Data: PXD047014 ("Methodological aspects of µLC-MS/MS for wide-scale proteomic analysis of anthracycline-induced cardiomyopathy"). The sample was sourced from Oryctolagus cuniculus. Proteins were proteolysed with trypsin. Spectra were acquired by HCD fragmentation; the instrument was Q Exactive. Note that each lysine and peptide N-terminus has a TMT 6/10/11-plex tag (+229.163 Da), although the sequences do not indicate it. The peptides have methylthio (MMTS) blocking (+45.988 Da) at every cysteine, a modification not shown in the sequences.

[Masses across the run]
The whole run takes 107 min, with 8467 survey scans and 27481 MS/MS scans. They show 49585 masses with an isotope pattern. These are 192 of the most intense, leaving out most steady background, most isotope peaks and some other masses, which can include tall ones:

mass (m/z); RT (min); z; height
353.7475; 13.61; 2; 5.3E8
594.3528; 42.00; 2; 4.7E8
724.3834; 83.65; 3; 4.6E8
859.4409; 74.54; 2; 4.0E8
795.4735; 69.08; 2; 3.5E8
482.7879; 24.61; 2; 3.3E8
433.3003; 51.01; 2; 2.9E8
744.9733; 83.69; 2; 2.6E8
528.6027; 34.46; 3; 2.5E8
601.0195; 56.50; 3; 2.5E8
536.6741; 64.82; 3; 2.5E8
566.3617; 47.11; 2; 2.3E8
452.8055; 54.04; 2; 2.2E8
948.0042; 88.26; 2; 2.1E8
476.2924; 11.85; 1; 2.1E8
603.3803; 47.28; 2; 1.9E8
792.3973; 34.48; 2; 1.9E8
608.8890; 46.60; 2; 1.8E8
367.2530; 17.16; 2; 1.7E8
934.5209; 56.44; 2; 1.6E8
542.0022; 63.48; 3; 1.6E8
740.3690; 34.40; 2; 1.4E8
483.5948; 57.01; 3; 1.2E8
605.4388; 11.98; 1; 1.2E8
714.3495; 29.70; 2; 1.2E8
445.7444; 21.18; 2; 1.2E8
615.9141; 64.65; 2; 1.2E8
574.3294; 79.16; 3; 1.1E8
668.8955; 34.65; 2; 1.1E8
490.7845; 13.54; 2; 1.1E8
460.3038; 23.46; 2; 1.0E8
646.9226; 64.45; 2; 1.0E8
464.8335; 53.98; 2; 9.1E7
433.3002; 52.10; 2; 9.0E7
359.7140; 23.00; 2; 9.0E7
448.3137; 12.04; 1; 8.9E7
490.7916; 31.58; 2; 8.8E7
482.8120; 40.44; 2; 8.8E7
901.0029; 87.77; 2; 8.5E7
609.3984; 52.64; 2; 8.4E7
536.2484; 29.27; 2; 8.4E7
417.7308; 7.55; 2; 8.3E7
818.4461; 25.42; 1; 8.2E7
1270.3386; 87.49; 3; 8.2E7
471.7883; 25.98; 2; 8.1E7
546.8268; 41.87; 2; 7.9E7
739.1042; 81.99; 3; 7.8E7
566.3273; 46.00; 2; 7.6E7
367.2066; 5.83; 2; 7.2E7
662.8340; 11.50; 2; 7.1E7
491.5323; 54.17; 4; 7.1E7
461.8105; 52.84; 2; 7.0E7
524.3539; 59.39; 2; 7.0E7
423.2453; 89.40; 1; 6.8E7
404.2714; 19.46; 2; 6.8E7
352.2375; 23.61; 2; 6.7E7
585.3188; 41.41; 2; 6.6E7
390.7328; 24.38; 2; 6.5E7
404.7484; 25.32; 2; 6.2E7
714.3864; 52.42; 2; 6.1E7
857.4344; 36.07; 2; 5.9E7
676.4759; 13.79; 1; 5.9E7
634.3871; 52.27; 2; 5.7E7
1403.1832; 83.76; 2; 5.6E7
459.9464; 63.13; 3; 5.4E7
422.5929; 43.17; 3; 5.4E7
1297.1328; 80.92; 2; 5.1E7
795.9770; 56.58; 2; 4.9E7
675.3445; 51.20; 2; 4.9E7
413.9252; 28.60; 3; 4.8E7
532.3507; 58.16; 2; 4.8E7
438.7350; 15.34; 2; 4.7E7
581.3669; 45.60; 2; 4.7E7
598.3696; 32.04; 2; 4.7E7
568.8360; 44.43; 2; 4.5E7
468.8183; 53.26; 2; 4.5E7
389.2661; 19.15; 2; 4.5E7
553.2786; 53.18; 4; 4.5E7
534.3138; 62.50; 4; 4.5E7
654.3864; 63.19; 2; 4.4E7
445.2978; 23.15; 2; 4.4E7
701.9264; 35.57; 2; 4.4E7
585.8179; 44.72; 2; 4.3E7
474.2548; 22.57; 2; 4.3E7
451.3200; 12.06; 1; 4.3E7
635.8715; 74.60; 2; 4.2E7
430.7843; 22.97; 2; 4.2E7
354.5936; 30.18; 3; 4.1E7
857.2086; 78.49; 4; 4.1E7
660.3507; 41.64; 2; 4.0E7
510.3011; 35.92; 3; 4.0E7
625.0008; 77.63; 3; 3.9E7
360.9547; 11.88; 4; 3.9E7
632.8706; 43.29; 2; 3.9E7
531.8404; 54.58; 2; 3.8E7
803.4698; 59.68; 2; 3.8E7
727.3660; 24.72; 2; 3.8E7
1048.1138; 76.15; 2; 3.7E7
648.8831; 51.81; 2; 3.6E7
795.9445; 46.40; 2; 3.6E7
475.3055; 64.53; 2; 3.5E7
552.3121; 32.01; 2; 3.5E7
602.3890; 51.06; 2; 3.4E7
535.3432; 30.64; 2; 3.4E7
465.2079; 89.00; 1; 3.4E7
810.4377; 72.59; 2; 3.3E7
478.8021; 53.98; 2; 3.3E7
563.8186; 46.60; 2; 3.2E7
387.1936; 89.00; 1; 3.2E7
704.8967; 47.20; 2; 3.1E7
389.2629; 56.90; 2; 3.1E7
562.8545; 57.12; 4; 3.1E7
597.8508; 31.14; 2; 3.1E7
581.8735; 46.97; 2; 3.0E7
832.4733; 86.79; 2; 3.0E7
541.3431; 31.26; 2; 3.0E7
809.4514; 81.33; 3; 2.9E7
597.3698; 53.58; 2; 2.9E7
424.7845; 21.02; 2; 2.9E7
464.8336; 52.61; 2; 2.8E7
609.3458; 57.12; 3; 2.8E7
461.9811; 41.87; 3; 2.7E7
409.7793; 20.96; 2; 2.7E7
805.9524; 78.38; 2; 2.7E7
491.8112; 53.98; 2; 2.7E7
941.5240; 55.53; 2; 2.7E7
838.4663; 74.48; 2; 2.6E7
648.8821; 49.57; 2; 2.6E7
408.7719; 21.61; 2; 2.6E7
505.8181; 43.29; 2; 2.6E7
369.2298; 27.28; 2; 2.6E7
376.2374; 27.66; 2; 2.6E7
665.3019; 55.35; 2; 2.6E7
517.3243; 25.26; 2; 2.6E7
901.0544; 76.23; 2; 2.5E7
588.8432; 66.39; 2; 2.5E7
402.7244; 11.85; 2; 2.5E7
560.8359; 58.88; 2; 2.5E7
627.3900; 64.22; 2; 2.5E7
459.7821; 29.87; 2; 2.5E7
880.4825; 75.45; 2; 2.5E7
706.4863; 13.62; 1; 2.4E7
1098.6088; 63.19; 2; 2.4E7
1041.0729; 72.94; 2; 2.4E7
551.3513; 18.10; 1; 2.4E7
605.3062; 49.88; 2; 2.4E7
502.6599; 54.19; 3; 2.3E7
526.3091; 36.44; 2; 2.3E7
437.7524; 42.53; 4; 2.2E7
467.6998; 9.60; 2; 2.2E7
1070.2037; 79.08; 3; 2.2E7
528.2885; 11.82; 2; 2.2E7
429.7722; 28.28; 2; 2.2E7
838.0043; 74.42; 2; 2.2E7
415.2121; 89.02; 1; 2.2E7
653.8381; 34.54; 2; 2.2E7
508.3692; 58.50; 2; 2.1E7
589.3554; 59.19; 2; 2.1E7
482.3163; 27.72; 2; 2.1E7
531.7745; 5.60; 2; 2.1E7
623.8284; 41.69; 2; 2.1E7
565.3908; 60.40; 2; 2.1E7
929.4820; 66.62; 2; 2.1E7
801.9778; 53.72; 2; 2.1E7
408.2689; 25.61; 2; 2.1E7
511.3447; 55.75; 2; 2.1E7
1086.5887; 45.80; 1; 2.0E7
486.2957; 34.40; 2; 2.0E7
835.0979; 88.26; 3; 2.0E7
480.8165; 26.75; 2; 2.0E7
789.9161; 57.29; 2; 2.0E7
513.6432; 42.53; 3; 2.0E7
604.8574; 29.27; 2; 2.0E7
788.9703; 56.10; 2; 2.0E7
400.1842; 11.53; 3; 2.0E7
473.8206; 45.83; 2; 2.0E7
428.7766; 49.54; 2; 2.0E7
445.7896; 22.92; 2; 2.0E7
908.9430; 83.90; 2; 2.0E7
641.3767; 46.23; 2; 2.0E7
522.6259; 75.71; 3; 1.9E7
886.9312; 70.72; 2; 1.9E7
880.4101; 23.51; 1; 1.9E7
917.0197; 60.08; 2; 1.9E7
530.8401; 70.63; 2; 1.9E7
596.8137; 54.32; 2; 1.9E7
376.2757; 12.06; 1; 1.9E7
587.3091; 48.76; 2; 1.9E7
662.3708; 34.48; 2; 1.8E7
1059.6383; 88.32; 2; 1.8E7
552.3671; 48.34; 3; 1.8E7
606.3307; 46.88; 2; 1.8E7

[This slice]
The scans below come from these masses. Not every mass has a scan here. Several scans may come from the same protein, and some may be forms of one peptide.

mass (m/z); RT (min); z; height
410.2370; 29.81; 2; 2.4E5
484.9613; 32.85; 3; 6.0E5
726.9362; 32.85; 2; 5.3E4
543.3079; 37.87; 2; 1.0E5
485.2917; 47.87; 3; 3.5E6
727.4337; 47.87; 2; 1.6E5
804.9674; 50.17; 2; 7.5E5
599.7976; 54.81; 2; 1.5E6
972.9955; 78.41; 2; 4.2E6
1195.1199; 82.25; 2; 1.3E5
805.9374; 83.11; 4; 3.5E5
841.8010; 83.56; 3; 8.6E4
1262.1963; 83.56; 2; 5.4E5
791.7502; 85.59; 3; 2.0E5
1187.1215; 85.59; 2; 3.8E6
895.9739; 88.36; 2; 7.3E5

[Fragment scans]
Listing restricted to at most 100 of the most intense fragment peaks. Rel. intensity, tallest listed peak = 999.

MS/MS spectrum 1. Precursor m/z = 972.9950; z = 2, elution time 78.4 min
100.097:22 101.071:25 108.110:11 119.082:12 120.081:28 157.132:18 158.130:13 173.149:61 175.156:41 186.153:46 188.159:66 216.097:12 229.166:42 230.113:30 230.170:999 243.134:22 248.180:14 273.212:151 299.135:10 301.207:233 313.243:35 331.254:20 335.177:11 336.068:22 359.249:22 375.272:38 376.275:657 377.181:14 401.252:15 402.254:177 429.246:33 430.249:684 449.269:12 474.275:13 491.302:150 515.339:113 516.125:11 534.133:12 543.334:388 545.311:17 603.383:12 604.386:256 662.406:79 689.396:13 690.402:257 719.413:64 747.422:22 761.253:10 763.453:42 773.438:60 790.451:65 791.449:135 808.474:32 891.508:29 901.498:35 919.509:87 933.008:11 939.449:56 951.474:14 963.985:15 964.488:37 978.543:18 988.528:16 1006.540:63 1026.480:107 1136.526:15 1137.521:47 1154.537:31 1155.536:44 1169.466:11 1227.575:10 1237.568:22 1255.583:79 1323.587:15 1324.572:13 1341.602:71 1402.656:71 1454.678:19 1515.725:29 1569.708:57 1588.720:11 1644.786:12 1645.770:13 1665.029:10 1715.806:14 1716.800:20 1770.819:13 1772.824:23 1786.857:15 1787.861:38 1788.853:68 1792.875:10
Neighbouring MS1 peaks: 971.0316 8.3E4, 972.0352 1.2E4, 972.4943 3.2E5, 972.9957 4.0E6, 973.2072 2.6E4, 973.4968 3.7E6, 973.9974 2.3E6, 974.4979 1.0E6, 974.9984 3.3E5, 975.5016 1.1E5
Potential peptides: {"AELFTQSCADLDK": "very high, 99%"}
Labelled peaks:
- 376.28: y1
- 491.30: y2
- 604.39: y3
- 719.41: y4
- 790.45: y5
- 939.45: y6
- 1026.48: y7
- 1154.54: y8
- 1255.58: y9
- 1402.66: y10
- 1515.73: y11
- 1644.79: y12
- 301.21: b1
- 430.25: b2
- 543.33: b3
- 690.40: b4
- 791.45: b5
- 919.51: b6
- 1006.54: b7
- 1155.54: b8
- 1341.60: b10
- 1454.68: b11
- 1569.71: b12
- 359.25: y1-NH3
- 474.28: y2-NH3
- 1136.53: y8-H2O
- 1237.57: y9-H2O
- 773.44: b5-H2O
- 901.50: b6-H2O
- 988.53: b7-H2O
- 1137.52: b8-H2O
- 1323.59: b10-H2O
- 1324.57: b10-NH3
- 273.21: a1
- 402.25: a2
- 515.34: a3
- 662.41: a4
- 763.45: a5
- 891.51: a6
- 978.54: a7
- 963.99: prec-H2O^2
- 964.49: prec-NH3^2
- 216.10: QS internal
- 230.11: TQ internal
- 243.13: EL internal
- 336.07: CAD internal
- 377.18: FTQ internal
- 101.07: imm. Q
- 120.08: imm. F
- 230.17: intact tag

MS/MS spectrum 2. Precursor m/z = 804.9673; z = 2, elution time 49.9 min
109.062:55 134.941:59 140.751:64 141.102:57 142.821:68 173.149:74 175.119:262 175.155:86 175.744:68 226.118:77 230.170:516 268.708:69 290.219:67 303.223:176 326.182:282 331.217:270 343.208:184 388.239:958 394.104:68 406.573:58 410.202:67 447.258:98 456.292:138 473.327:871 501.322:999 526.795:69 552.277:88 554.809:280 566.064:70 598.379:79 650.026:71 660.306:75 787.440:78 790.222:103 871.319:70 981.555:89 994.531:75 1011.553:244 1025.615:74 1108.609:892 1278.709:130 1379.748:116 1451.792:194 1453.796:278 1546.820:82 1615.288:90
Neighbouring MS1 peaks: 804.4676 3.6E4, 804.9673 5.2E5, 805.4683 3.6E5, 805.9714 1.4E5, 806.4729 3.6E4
Potential peptides: {"TGLPPQSAATLPAR": "very high, 99%"}
Labelled peaks:
- 175.12: y1
- 343.21: y3
- 456.29: y4
- 1011.55: y10
- 1108.61: y11
- 554.81: y11^2
- 1278.71: y13
- 331.22: b1
- 388.24: b2
- 501.32: b3
- 598.38: b4
- 981.56: b8
- 326.18: y3-NH3
- 994.53: y10-NH3
- 303.22: a1
- 473.33: a3
- 226.12: PQ internal
- 410.20: PPQS internal
- 552.28: PPQSAA internal
- 230.17: intact tag

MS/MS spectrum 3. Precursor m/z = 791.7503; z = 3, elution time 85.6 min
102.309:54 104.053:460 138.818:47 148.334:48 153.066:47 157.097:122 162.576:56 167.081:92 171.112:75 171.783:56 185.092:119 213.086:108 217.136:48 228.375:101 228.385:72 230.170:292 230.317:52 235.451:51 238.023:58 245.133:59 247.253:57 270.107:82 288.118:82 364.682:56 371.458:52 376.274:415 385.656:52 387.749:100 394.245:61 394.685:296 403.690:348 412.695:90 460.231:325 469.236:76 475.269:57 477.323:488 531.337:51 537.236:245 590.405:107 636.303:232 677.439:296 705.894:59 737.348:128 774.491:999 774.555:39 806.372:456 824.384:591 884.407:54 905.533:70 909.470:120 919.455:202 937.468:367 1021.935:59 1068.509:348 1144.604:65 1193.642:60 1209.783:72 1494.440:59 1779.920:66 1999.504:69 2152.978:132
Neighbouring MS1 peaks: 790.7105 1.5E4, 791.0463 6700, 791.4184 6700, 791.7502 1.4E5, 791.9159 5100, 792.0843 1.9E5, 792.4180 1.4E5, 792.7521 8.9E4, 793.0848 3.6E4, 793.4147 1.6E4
Potential peptides: {"ACSVTSLMLGETMPSITK": "very high, 99%"}
Labelled peaks:
- 376.27: y1
- 477.32: y2
- 590.41: y3
- 677.44: y4
- 774.49: y5
- 387.75: y5^2
- 905.53: y6
- 537.24: b3
- 636.30: b4
- 737.35: b5
- 824.38: b6
- 937.47: b7
- 1068.51: b8
- 806.37: b6-H2O
- 919.46: b7-H2O
- 909.47: a7
- 157.10: PS-CO internal
- 167.08: PS-H2O internal
- 171.11: LG internal
- 185.09: PS internal
- 217.14: LM-CO internal
- 245.13: LM internal
- 270.11: GET-H2O internal
- 288.12: GET internal
- 104.05: imm. M
- 230.17: intact tag

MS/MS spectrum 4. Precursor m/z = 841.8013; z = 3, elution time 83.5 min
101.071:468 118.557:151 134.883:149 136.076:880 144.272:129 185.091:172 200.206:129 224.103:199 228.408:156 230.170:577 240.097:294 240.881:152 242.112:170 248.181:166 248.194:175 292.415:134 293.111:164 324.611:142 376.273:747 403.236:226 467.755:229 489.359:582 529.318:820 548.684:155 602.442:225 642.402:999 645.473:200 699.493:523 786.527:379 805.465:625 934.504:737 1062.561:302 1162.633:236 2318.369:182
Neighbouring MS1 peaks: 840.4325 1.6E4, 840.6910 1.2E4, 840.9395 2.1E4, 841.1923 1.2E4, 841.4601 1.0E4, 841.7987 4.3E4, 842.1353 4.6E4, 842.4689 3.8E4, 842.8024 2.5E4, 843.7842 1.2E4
Potential peptides: {"AIDIYEQVGTTAMDSPLLK": "very high, 99%"}
Labelled peaks:
- 376.27: y1
- 489.36: y2
- 602.44: y3
- 699.49: y4
- 786.53: y5
- 529.32: b3
- 642.40: b4
- 805.47: b5
- 934.50: b6
- 1062.56: b7
- 185.09: SP internal
- 293.11: YE internal
- 101.07: imm. Q
- 136.08: imm. Y
- 230.17: intact tag

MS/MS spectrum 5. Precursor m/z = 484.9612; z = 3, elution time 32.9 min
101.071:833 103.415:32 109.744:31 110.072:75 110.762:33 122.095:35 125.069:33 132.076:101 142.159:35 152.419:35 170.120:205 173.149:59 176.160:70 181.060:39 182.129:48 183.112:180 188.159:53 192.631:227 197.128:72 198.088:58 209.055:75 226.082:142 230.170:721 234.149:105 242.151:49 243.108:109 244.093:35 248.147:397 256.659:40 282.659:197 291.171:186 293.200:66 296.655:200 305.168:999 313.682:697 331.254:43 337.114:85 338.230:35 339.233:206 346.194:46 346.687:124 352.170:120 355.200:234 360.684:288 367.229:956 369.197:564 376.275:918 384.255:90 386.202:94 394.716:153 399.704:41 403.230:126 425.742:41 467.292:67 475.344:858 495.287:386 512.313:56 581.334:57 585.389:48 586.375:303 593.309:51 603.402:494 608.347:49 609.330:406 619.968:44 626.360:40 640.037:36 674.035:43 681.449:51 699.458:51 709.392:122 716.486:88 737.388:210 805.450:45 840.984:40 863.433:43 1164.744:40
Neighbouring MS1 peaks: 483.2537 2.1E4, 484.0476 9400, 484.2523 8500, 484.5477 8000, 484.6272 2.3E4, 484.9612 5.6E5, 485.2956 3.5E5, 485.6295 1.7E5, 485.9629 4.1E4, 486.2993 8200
Potential peptides: {"HQNQLQVK": "very high, 99%"}
Labelled peaks:
- 376.28: y1
- 475.34: y2
- 603.40: y3
- 716.49: y4
- 367.23: b1
- 495.29: b2
- 248.15: b2^2
- 609.33: b3
- 305.17: b3^2
- 737.39: b4
- 369.20: b4^2
- 425.74: b5^2
- 585.39: y3-H2O
- 586.38: y3-NH3
- 699.46: y4-NH3
- 296.66: b3-NH3^2
- 360.68: b4-NH3^2
- 339.23: a1
- 467.29: a2
- 581.33: a3
- 709.39: a4
- 242.15: QL internal
- 243.11: QN internal
- 101.07: imm. Q
- 110.07: imm. H
- 230.17: intact tag

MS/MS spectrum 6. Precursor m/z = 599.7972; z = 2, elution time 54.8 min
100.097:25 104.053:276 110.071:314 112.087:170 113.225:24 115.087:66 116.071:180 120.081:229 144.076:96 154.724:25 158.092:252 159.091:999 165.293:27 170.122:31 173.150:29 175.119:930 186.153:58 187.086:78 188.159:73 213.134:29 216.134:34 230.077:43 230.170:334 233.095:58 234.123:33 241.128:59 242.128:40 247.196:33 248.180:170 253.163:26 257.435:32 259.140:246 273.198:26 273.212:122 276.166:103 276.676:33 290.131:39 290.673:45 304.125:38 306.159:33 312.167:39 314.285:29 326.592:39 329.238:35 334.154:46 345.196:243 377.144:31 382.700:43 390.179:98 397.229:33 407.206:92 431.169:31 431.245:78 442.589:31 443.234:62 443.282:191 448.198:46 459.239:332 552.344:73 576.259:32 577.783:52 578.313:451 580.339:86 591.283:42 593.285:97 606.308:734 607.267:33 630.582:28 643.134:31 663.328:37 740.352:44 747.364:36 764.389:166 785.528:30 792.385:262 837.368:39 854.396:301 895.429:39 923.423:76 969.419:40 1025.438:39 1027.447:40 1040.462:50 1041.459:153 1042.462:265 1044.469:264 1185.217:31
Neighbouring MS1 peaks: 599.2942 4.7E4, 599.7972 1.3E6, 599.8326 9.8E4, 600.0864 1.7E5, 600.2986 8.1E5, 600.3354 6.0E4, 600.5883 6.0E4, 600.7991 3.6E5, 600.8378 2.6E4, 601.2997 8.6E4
Potential peptides: {"DNFWMTR": "very high, 99%"}
Labelled peaks:
- 175.12: y1
- 276.17: y2
- 407.21: y3
- 593.29: y4
- 740.35: y5
- 854.40: y6
- 345.20: b1
- 459.24: b2
- 606.31: b3
- 792.39: b4
- 923.42: b5
- 158.09: y1-NH3
- 259.14: y2-NH3
- 390.18: y3-NH3
- 576.26: y4-NH3
- 837.37: y6-NH3
- 431.25: a2
- 578.31: a3
- 764.39: a4
- 895.43: a5
- 591.28: prec-NH3^2
- 233.10: MT internal
- 306.16: FW-CO internal
- 334.15: FW internal
- 448.20: NFW internal
- 104.05: imm. M
- 112.09: imm. R-NH3
- 120.08: imm. F
- 159.09: imm. W
- 230.17: intact tag

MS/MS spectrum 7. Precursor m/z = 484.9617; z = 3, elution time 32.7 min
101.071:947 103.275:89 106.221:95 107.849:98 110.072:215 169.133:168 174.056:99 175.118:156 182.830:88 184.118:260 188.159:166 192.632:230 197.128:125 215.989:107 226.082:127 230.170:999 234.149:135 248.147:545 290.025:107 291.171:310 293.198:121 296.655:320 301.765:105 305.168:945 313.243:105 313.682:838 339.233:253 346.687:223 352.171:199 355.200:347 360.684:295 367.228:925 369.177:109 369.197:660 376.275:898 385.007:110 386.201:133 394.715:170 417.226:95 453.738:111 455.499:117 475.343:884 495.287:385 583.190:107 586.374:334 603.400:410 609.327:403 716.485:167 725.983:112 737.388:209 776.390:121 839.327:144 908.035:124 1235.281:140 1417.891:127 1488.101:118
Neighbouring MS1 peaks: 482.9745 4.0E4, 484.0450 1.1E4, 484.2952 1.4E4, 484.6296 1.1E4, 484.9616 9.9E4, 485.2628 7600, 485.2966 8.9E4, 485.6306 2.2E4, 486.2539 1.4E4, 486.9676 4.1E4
Same precursor as scan 5 and at about the same time. The peaks in common include that scan's b3, b3^2, b4, b4^2, y1, y2, y3 and y4.
Potential peptides: {"HQNQLQVK": "very high, 99%"}
Labelled peaks:
- 376.28: y1
- 475.34: y2
- 603.40: y3
- 716.49: y4
- 367.23: b1
- 184.12: b1^2
- 495.29: b2
- 248.15: b2^2
- 609.33: b3
- 305.17: b3^2
- 737.39: b4
- 369.20: b4^2
- 586.37: y3-NH3
- 296.66: b3-NH3^2
- 360.68: b4-NH3^2
- 417.23: b5-NH3^2
- 339.23: a1
- 101.07: imm. Q
- 110.07: imm. H
- 230.17: intact tag

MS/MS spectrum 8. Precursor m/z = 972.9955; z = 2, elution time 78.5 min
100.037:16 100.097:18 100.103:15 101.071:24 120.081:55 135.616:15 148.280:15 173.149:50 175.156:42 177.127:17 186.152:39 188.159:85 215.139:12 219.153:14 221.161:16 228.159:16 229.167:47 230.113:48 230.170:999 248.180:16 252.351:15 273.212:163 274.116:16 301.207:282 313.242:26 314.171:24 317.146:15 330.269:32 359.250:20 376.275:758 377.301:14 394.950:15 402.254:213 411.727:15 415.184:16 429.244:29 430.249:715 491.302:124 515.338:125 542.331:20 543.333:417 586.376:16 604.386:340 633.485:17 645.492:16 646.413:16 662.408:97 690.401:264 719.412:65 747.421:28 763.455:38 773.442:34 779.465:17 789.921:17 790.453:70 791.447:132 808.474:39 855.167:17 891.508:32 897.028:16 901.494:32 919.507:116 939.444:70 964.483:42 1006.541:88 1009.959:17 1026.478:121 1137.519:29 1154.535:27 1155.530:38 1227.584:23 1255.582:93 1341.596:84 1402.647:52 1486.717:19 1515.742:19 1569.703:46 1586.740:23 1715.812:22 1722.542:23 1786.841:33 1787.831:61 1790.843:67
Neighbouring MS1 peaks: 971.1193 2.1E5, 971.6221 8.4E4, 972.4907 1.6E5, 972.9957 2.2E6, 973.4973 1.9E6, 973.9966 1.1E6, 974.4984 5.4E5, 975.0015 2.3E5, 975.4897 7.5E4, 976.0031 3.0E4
The same precursor as scan 1 and at about the same time. Shared peaks include that scan's y4, y5, y6, y7, y8, y9, y10 and y11.
Potential peptides: {"AELFTQSCADLDK": "very high, 99%"}
Labelled peaks:
- 376.28: y1
- 491.30: y2
- 604.39: y3
- 719.41: y4
- 790.45: y5
- 939.44: y6
- 1026.48: y7
- 1154.54: y8
- 1255.58: y9
- 1402.65: y10
- 1515.74: y11
- 301.21: b1
- 430.25: b2
- 543.33: b3
- 690.40: b4
- 791.45: b5
- 919.51: b6
- 1006.54: b7
- 1155.53: b8
- 1341.60: b10
- 1569.70: b12
- 359.25: y1-NH3
- 586.38: y3-H2O
- 773.44: b5-H2O
- 901.49: b6-H2O
- 1137.52: b8-H2O
- 273.21: a1
- 402.25: a2
- 515.34: a3
- 662.41: a4
- 763.46: a5
- 891.51: a6
- 964.48: prec-NH3^2
- 230.11: TQ internal
- 317.15: TQS internal
- 415.18: ADLD internal
- 101.07: imm. Q
- 120.08: imm. F
- 230.17: intact tag

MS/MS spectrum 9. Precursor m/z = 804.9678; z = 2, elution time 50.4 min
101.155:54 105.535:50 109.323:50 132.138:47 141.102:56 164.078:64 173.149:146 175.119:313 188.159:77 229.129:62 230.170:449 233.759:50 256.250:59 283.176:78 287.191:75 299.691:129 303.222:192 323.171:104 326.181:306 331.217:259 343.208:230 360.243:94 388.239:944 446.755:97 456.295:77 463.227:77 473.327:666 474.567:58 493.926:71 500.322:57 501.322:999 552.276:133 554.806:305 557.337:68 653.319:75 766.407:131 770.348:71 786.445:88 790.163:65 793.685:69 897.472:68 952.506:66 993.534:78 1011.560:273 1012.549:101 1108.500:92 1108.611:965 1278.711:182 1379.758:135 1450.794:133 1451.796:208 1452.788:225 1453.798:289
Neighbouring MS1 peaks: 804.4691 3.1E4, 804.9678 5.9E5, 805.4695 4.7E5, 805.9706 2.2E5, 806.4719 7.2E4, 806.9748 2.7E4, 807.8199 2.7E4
Same precursor as scan 2 and at about the same time. Shared peaks include that scan's b3, y1, y3, y4, y10, y11, y11^2 and y13.
Potential peptides: {"TGLPPQSAATLPAR": "very high, 99%"}
Labelled peaks:
- 175.12: y1
- 343.21: y3
- 456.30: y4
- 557.34: y5
- 786.45: y8
- 1011.56: y10
- 1108.61: y11
- 554.81: y11^2
- 1278.71: y13
- 331.22: b1
- 388.24: b2
- 501.32: b3
- 229.13: y2-NH3
- 326.18: y3-NH3
- 897.47: y9-NH3
- 303.22: a1
- 360.24: a2
- 473.33: a3
- 323.17: PPQ internal
- 552.28: PPQSAA internal
- 230.17: intact tag

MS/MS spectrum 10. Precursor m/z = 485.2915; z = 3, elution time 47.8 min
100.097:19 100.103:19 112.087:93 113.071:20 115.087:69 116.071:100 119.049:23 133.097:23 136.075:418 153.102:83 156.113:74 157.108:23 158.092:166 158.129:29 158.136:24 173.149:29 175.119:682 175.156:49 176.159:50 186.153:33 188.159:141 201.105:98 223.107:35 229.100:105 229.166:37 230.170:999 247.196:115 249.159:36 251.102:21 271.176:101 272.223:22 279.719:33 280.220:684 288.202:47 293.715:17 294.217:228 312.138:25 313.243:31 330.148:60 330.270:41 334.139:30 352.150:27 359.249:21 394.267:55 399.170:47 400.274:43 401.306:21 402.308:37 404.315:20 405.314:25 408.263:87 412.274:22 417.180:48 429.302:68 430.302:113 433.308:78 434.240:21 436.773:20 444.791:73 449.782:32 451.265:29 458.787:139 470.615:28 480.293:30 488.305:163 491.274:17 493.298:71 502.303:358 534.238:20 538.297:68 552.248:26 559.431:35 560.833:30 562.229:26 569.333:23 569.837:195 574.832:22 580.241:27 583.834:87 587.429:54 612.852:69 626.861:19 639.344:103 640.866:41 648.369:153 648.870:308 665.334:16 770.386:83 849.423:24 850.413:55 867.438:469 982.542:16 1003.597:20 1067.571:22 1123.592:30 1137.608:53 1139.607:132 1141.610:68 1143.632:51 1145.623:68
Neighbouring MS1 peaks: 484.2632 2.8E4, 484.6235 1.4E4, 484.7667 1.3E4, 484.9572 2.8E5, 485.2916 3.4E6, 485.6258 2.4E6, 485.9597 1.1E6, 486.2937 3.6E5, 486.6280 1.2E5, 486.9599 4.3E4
Potential peptides: {"KPMTSYLR": "very high, 99%"}
Labelled peaks:
- 175.12: y1
- 288.20: y2
- 451.27: y3
- 538.30: y4
- 639.34: y5
- 770.39: y6
- 867.44: y7
- 587.43: b1
- 294.22: b1^2
- 408.26: b3^2
- 458.79: b4^2
- 1003.60: b5
- 502.30: b5^2
- 583.83: b6^2
- 157.11: y1-H2O
- 158.09: y1-NH3
- 271.18: y2-NH3
- 434.24: y3-NH3
- 849.42: y7-H2O
- 850.41: y7-NH3
- 449.78: b4-H2O^2
- 493.30: b5-H2O^2
- 574.83: b6-H2O^2
- 559.43: a1
- 312.14: PMT-H2O internal
- 330.15: PMT internal
- 334.14: TSY-H2O internal
- 352.15: TSY internal
- 417.18: PMTS internal
- 580.24: PMTSY internal
- 112.09: imm. R-NH3
- 136.08: imm. Y
- 230.17: intact tag

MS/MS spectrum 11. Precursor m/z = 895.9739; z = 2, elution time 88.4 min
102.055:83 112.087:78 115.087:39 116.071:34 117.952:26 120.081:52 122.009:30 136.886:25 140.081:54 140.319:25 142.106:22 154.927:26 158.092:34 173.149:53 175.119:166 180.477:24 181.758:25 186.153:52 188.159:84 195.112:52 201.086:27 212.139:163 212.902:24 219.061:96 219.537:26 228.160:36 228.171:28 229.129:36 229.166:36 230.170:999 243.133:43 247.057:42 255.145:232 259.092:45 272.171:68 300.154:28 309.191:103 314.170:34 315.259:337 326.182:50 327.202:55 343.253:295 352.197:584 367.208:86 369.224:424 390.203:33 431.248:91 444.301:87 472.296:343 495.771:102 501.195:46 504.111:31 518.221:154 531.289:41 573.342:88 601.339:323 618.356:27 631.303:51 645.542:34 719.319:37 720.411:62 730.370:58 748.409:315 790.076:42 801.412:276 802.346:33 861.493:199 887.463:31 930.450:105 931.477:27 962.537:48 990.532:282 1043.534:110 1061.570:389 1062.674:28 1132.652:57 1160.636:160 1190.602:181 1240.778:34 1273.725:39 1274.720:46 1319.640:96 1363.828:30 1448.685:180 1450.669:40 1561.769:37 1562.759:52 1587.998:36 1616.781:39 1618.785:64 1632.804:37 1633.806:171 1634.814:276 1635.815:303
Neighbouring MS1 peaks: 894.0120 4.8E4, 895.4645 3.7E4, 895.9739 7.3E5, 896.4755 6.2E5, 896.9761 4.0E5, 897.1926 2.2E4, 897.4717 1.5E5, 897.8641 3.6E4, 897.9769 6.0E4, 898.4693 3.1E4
Potential peptides: {"IEEFLEAVLCPPR": "very high, 99%"}
Labelled peaks:
- 175.12: y1
- 272.17: y2
- 369.22: y3
- 518.22: y4
- 631.30: y5
- 730.37: y6
- 801.41: y7
- 930.45: y8
- 1043.53: y9
- 1190.60: y10
- 1319.64: y11
- 1448.69: y12
- 343.25: b1
- 472.30: b2
- 601.34: b3
- 748.41: b4
- 861.49: b5
- 990.53: b6
- 1061.57: b7
- 1160.64: b8
- 1273.73: b9
- 158.09: y1-NH3
- 255.15: y2-NH3
- 352.20: y3-NH3
- 501.20: y4-NH3
- 315.26: a1
- 444.30: a2
- 573.34: a3
- 720.41: a4
- 962.54: a6
- 887.46: prec-NH3^2
- 195.11: PP internal
- 201.09: EA internal
- 219.06: CP-CO internal
- 243.13: LE internal
- 247.06: CP internal
- 259.09: EE internal
- 300.15: EAV internal
- 314.17: LEA internal
- 390.20: EFL internal
- 102.06: imm. E
- 112.09: imm. R-NH3
- 120.08: imm. F
- 230.17: intact tag
- 1274.72: b9 M+1

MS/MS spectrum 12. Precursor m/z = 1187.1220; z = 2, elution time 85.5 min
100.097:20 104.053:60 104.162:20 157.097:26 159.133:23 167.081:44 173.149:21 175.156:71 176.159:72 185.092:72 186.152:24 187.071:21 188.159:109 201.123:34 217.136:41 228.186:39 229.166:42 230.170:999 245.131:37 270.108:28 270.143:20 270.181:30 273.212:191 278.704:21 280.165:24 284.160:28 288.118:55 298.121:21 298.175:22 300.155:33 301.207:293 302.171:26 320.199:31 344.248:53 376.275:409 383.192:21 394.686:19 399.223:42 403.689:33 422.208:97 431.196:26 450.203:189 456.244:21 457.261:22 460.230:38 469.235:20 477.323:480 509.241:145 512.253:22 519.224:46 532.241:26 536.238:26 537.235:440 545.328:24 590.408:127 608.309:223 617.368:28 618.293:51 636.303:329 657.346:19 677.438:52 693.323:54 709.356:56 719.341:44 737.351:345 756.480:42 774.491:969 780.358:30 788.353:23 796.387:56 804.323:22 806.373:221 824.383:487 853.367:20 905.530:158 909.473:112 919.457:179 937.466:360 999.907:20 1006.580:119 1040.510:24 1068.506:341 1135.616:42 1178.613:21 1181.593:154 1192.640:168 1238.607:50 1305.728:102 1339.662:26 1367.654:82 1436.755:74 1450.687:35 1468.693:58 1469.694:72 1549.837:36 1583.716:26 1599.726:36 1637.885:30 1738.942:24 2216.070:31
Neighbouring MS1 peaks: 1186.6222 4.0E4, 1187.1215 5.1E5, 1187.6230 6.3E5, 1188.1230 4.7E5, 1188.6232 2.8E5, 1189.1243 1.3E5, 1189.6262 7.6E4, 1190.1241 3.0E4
The same neutral mass as scan 3, in a different charge state and at about the same time. Recurring here: that scan's b7, b8, y1, y2, y3, y4, y5 and y6.
Potential peptides: {"ACSVTSLMLGETMPSITK": "very high, 99%"}
Labelled peaks:
- 376.28: y1
- 477.32: y2
- 590.41: y3
- 677.44: y4
- 774.49: y5
- 905.53: y6
- 1006.58: y7
- 1135.62: y8
- 1192.64: y9
- 1305.73: y10
- 1436.76: y11
- 1549.84: y12
- 301.21: b1
- 450.20: b2
- 537.24: b3
- 636.30: b4
- 737.35: b5
- 824.38: b6
- 937.47: b7
- 1068.51: b8
- 1181.59: b9
- 1238.61: b10
- 1367.65: b11
- 1468.69: b12
- 756.48: y5-H2O
- 519.22: b3-H2O
- 618.29: b4-H2O
- 719.34: b5-H2O
- 806.37: b6-H2O
- 919.46: b7-H2O
- 1450.69: b12-H2O
- 273.21: a1
- 422.21: a2
- 509.24: a3
- 608.31: a4
- 709.36: a5
- 796.39: a6
- 909.47: a7
- 1040.51: a8
- 1339.66: a11
- 1178.61: prec-NH3^2
- 157.10: PS-CO internal
- 167.08: PS-H2O internal
- 185.09: PS internal
- 187.07: GE internal
- 201.12: VT internal
- 217.14: LM-CO internal
- 245.13: LM internal
- 270.11: GET-H2O internal
- 280.17: PSI-H2O internal
- 284.16: TSL-H2O internal
- 288.12: GET internal
- 298.18: PSI internal
- 300.16: LGE internal
- 302.17: TSL internal
- 399.22: PSIT internal
- 431.20: MLGE internal
- 104.05: imm. M
- 230.17: intact tag
- 1469.69: b12 M+1

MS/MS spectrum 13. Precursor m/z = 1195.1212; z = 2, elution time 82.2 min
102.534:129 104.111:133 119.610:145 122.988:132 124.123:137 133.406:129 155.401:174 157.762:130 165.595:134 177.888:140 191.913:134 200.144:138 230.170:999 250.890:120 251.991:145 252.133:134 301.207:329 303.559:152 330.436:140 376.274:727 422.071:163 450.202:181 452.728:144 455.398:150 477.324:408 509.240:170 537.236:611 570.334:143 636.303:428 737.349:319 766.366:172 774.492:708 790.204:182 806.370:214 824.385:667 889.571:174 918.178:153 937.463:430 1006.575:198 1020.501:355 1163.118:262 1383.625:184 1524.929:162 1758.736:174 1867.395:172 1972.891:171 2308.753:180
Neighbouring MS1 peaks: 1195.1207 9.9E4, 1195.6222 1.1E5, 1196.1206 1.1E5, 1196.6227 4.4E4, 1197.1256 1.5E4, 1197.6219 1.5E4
Relative to scan 12, the neutral mass is about 16.00 Da heavier. The peaks in common include that scan's b4, b5, b6, b7, y1, y2, y5 and y7.
Potential peptides: {"ACSVTSLM[Oxidation]LGETMPSITK": "very high, 98%"}
Labelled peaks:
- 376.27: y1
- 477.32: y2
- 774.49: y5
- 1006.58: y7
- 301.21: b1
- 450.20: b2
- 537.24: b3
- 636.30: b4
- 737.35: b5
- 824.39: b6
- 937.46: b7
- 806.37: b6-H2O
- 1020.50: b8-CH4SO
- 509.24: a3
- 1163.12: prec-CH4SO^2
- 230.17: intact tag

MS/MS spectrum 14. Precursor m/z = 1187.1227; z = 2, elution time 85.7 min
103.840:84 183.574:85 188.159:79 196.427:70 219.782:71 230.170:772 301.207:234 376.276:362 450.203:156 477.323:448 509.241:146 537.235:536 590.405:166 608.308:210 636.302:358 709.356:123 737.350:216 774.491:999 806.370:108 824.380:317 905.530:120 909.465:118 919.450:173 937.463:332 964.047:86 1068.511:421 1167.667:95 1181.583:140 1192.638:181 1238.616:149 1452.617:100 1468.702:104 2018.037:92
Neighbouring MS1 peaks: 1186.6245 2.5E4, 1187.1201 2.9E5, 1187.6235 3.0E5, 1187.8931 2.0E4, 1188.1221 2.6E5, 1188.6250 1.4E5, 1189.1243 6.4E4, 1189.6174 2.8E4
The same precursor as scan 12 and at about the same time. Shared peaks include scan 12's b10, b12, y1, y2, y3, y5, y6 and y9.
Potential peptides: {"ACSVTSLMLGETMPSITK": "very high, 99%"}
Labelled peaks:
- 376.28: y1
- 477.32: y2
- 590.41: y3
- 774.49: y5
- 905.53: y6
- 1192.64: y9
- 301.21: b1
- 450.20: b2
- 537.24: b3
- 636.30: b4
- 737.35: b5
- 824.38: b6
- 937.46: b7
- 1068.51: b8
- 1181.58: b9
- 1238.62: b10
- 1468.70: b12
- 806.37: b6-H2O
- 919.45: b7-H2O
- 509.24: a3
- 608.31: a4
- 709.36: a5
- 909.47: a7
- 230.17: intact tag

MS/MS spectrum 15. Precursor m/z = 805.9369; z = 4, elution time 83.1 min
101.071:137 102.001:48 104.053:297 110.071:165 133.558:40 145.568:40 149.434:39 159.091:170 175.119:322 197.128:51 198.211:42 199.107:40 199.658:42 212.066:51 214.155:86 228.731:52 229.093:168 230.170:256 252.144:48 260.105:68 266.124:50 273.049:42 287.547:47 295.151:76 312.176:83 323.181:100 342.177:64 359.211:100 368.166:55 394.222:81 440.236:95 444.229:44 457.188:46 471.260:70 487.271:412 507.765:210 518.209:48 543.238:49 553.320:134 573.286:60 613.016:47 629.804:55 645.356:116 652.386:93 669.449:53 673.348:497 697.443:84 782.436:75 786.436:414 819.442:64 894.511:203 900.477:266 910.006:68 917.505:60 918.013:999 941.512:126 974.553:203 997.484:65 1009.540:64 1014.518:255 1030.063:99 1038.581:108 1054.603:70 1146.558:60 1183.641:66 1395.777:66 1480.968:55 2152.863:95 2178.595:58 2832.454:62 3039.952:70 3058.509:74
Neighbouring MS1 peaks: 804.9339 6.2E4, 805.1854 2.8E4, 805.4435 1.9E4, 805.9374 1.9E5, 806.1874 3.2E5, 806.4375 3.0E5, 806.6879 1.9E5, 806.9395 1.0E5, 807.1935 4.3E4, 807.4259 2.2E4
Potential peptides: {"EQWLNNMQIPEKLEDLEVIQHR": "very high, 99%"}
Labelled peaks:
- 175.12: y1
- 312.18: y2
- 440.24: y3
- 553.32: y4
- 652.39: y5
- 894.51: y7
- 1009.54: y8
- 918.01: y13^2
- 974.55: y14^2
- 1038.58: y15^2
- 359.21: b1
- 487.27: b2
- 673.35: b3
- 786.44: b4
- 900.48: b5
- 1014.52: b6
- 295.15: y2-NH3
- 1030.06: y15-NH3^2
- 997.48: b6-NH3
- 645.36: a3
- 229.09: NN internal
- 260.11: MQ internal
- 266.12: QH internal
- 342.18: LNN internal
- 697.44: IPEK internal
- 941.51: PEKLED internal
- 101.07: imm. Q
- 104.05: imm. M
- 110.07: imm. H
- 159.09: imm. W
- 230.17: intact tag

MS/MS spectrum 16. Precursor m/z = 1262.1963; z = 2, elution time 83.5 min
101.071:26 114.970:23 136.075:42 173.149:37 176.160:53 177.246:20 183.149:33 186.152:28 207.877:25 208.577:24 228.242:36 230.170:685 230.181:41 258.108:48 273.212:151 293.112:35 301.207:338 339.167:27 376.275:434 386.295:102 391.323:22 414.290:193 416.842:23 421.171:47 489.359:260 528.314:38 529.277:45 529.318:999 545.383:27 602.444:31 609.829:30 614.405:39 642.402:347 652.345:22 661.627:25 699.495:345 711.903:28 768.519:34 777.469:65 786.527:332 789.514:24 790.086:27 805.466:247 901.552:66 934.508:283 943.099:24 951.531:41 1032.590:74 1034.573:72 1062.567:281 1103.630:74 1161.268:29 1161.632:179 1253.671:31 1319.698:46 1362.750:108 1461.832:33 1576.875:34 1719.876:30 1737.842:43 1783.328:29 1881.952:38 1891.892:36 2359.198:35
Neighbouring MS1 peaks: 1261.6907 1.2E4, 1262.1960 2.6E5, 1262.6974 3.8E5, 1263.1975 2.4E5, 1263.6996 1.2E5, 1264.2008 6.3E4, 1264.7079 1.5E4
The same neutral mass as scan 4, in a different charge state and at about the same time. Shared peaks include that scan's b5, b6, b7, y1, y2, y3, y4 and y5.
Potential peptides: {"AIDIYEQVGTTAMDSPLLK": "very high, 99%"}
Labelled peaks:
- 376.28: y1
- 489.36: y2
- 602.44: y3
- 699.50: y4
- 786.53: y5
- 901.55: y6
- 1032.59: y7
- 1103.63: y8
- 1362.75: y11
- 301.21: b1
- 414.29: b2
- 529.32: b3
- 642.40: b4
- 805.47: b5
- 934.51: b6
- 1062.57: b7
- 1161.63: b8
- 1319.70: b10
- 1737.84: b14
- 768.52: y5-H2O
- 273.21: a1
- 386.30: a2
- 614.41: a4
- 777.47: a5
- 1034.57: a7
- 1253.67: prec-NH3^2
- 258.11: EQ internal
- 293.11: YE internal
- 421.17: YEQ internal
- 101.07: imm. Q
- 136.08: imm. Y
- 230.17: intact tag

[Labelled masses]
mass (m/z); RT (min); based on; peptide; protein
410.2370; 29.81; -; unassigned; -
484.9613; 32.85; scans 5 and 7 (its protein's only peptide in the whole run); HQNQLQVK; MRPS9 (rests on one peptide)
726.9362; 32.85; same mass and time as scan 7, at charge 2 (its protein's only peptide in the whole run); HQNQLQVK; MRPS9 (rests on one peptide)
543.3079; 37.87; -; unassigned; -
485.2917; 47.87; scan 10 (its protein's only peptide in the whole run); KPMTSYLR; TFAM (rests on one peptide)
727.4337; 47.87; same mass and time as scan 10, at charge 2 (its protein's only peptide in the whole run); KPMTSYLR; TFAM (rests on one peptide)
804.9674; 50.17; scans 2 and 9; TGLPPQSAATLPAR; SPTBN1
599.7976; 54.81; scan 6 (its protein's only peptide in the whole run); DNFWMTR; ACTR2 (rests on one peptide)
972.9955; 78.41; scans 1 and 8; AELFTQSCADLDK; SPTBN1
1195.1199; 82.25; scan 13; ACSVTSLM[Oxidation]LGETMPSITK; ALDH6A1
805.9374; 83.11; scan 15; EQWLNNMQIPEKLEDLEVIQHR; SPTBN1
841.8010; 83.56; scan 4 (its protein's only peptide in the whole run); AIDIYEQVGTTAMDSPLLK; NAPA (rests on one peptide)
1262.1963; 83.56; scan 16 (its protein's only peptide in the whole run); AIDIYEQVGTTAMDSPLLK; NAPA (rests on one peptide)
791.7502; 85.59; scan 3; ACSVTSLMLGETMPSITK; ALDH6A1
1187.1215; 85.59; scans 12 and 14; ACSVTSLMLGETMPSITK; ALDH6A1
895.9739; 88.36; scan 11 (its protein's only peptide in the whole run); IEEFLEAVLCPPR; CLIC1 (rests on one peptide)

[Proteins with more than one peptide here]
- Scans 1, 2, 8, 9 and 15: 3 peptides of Spectrin beta chain (SPTBN1, G1SN11). These scans cover residues 869-890, 1382-1394 and 1971-1984 of its 2156 residues.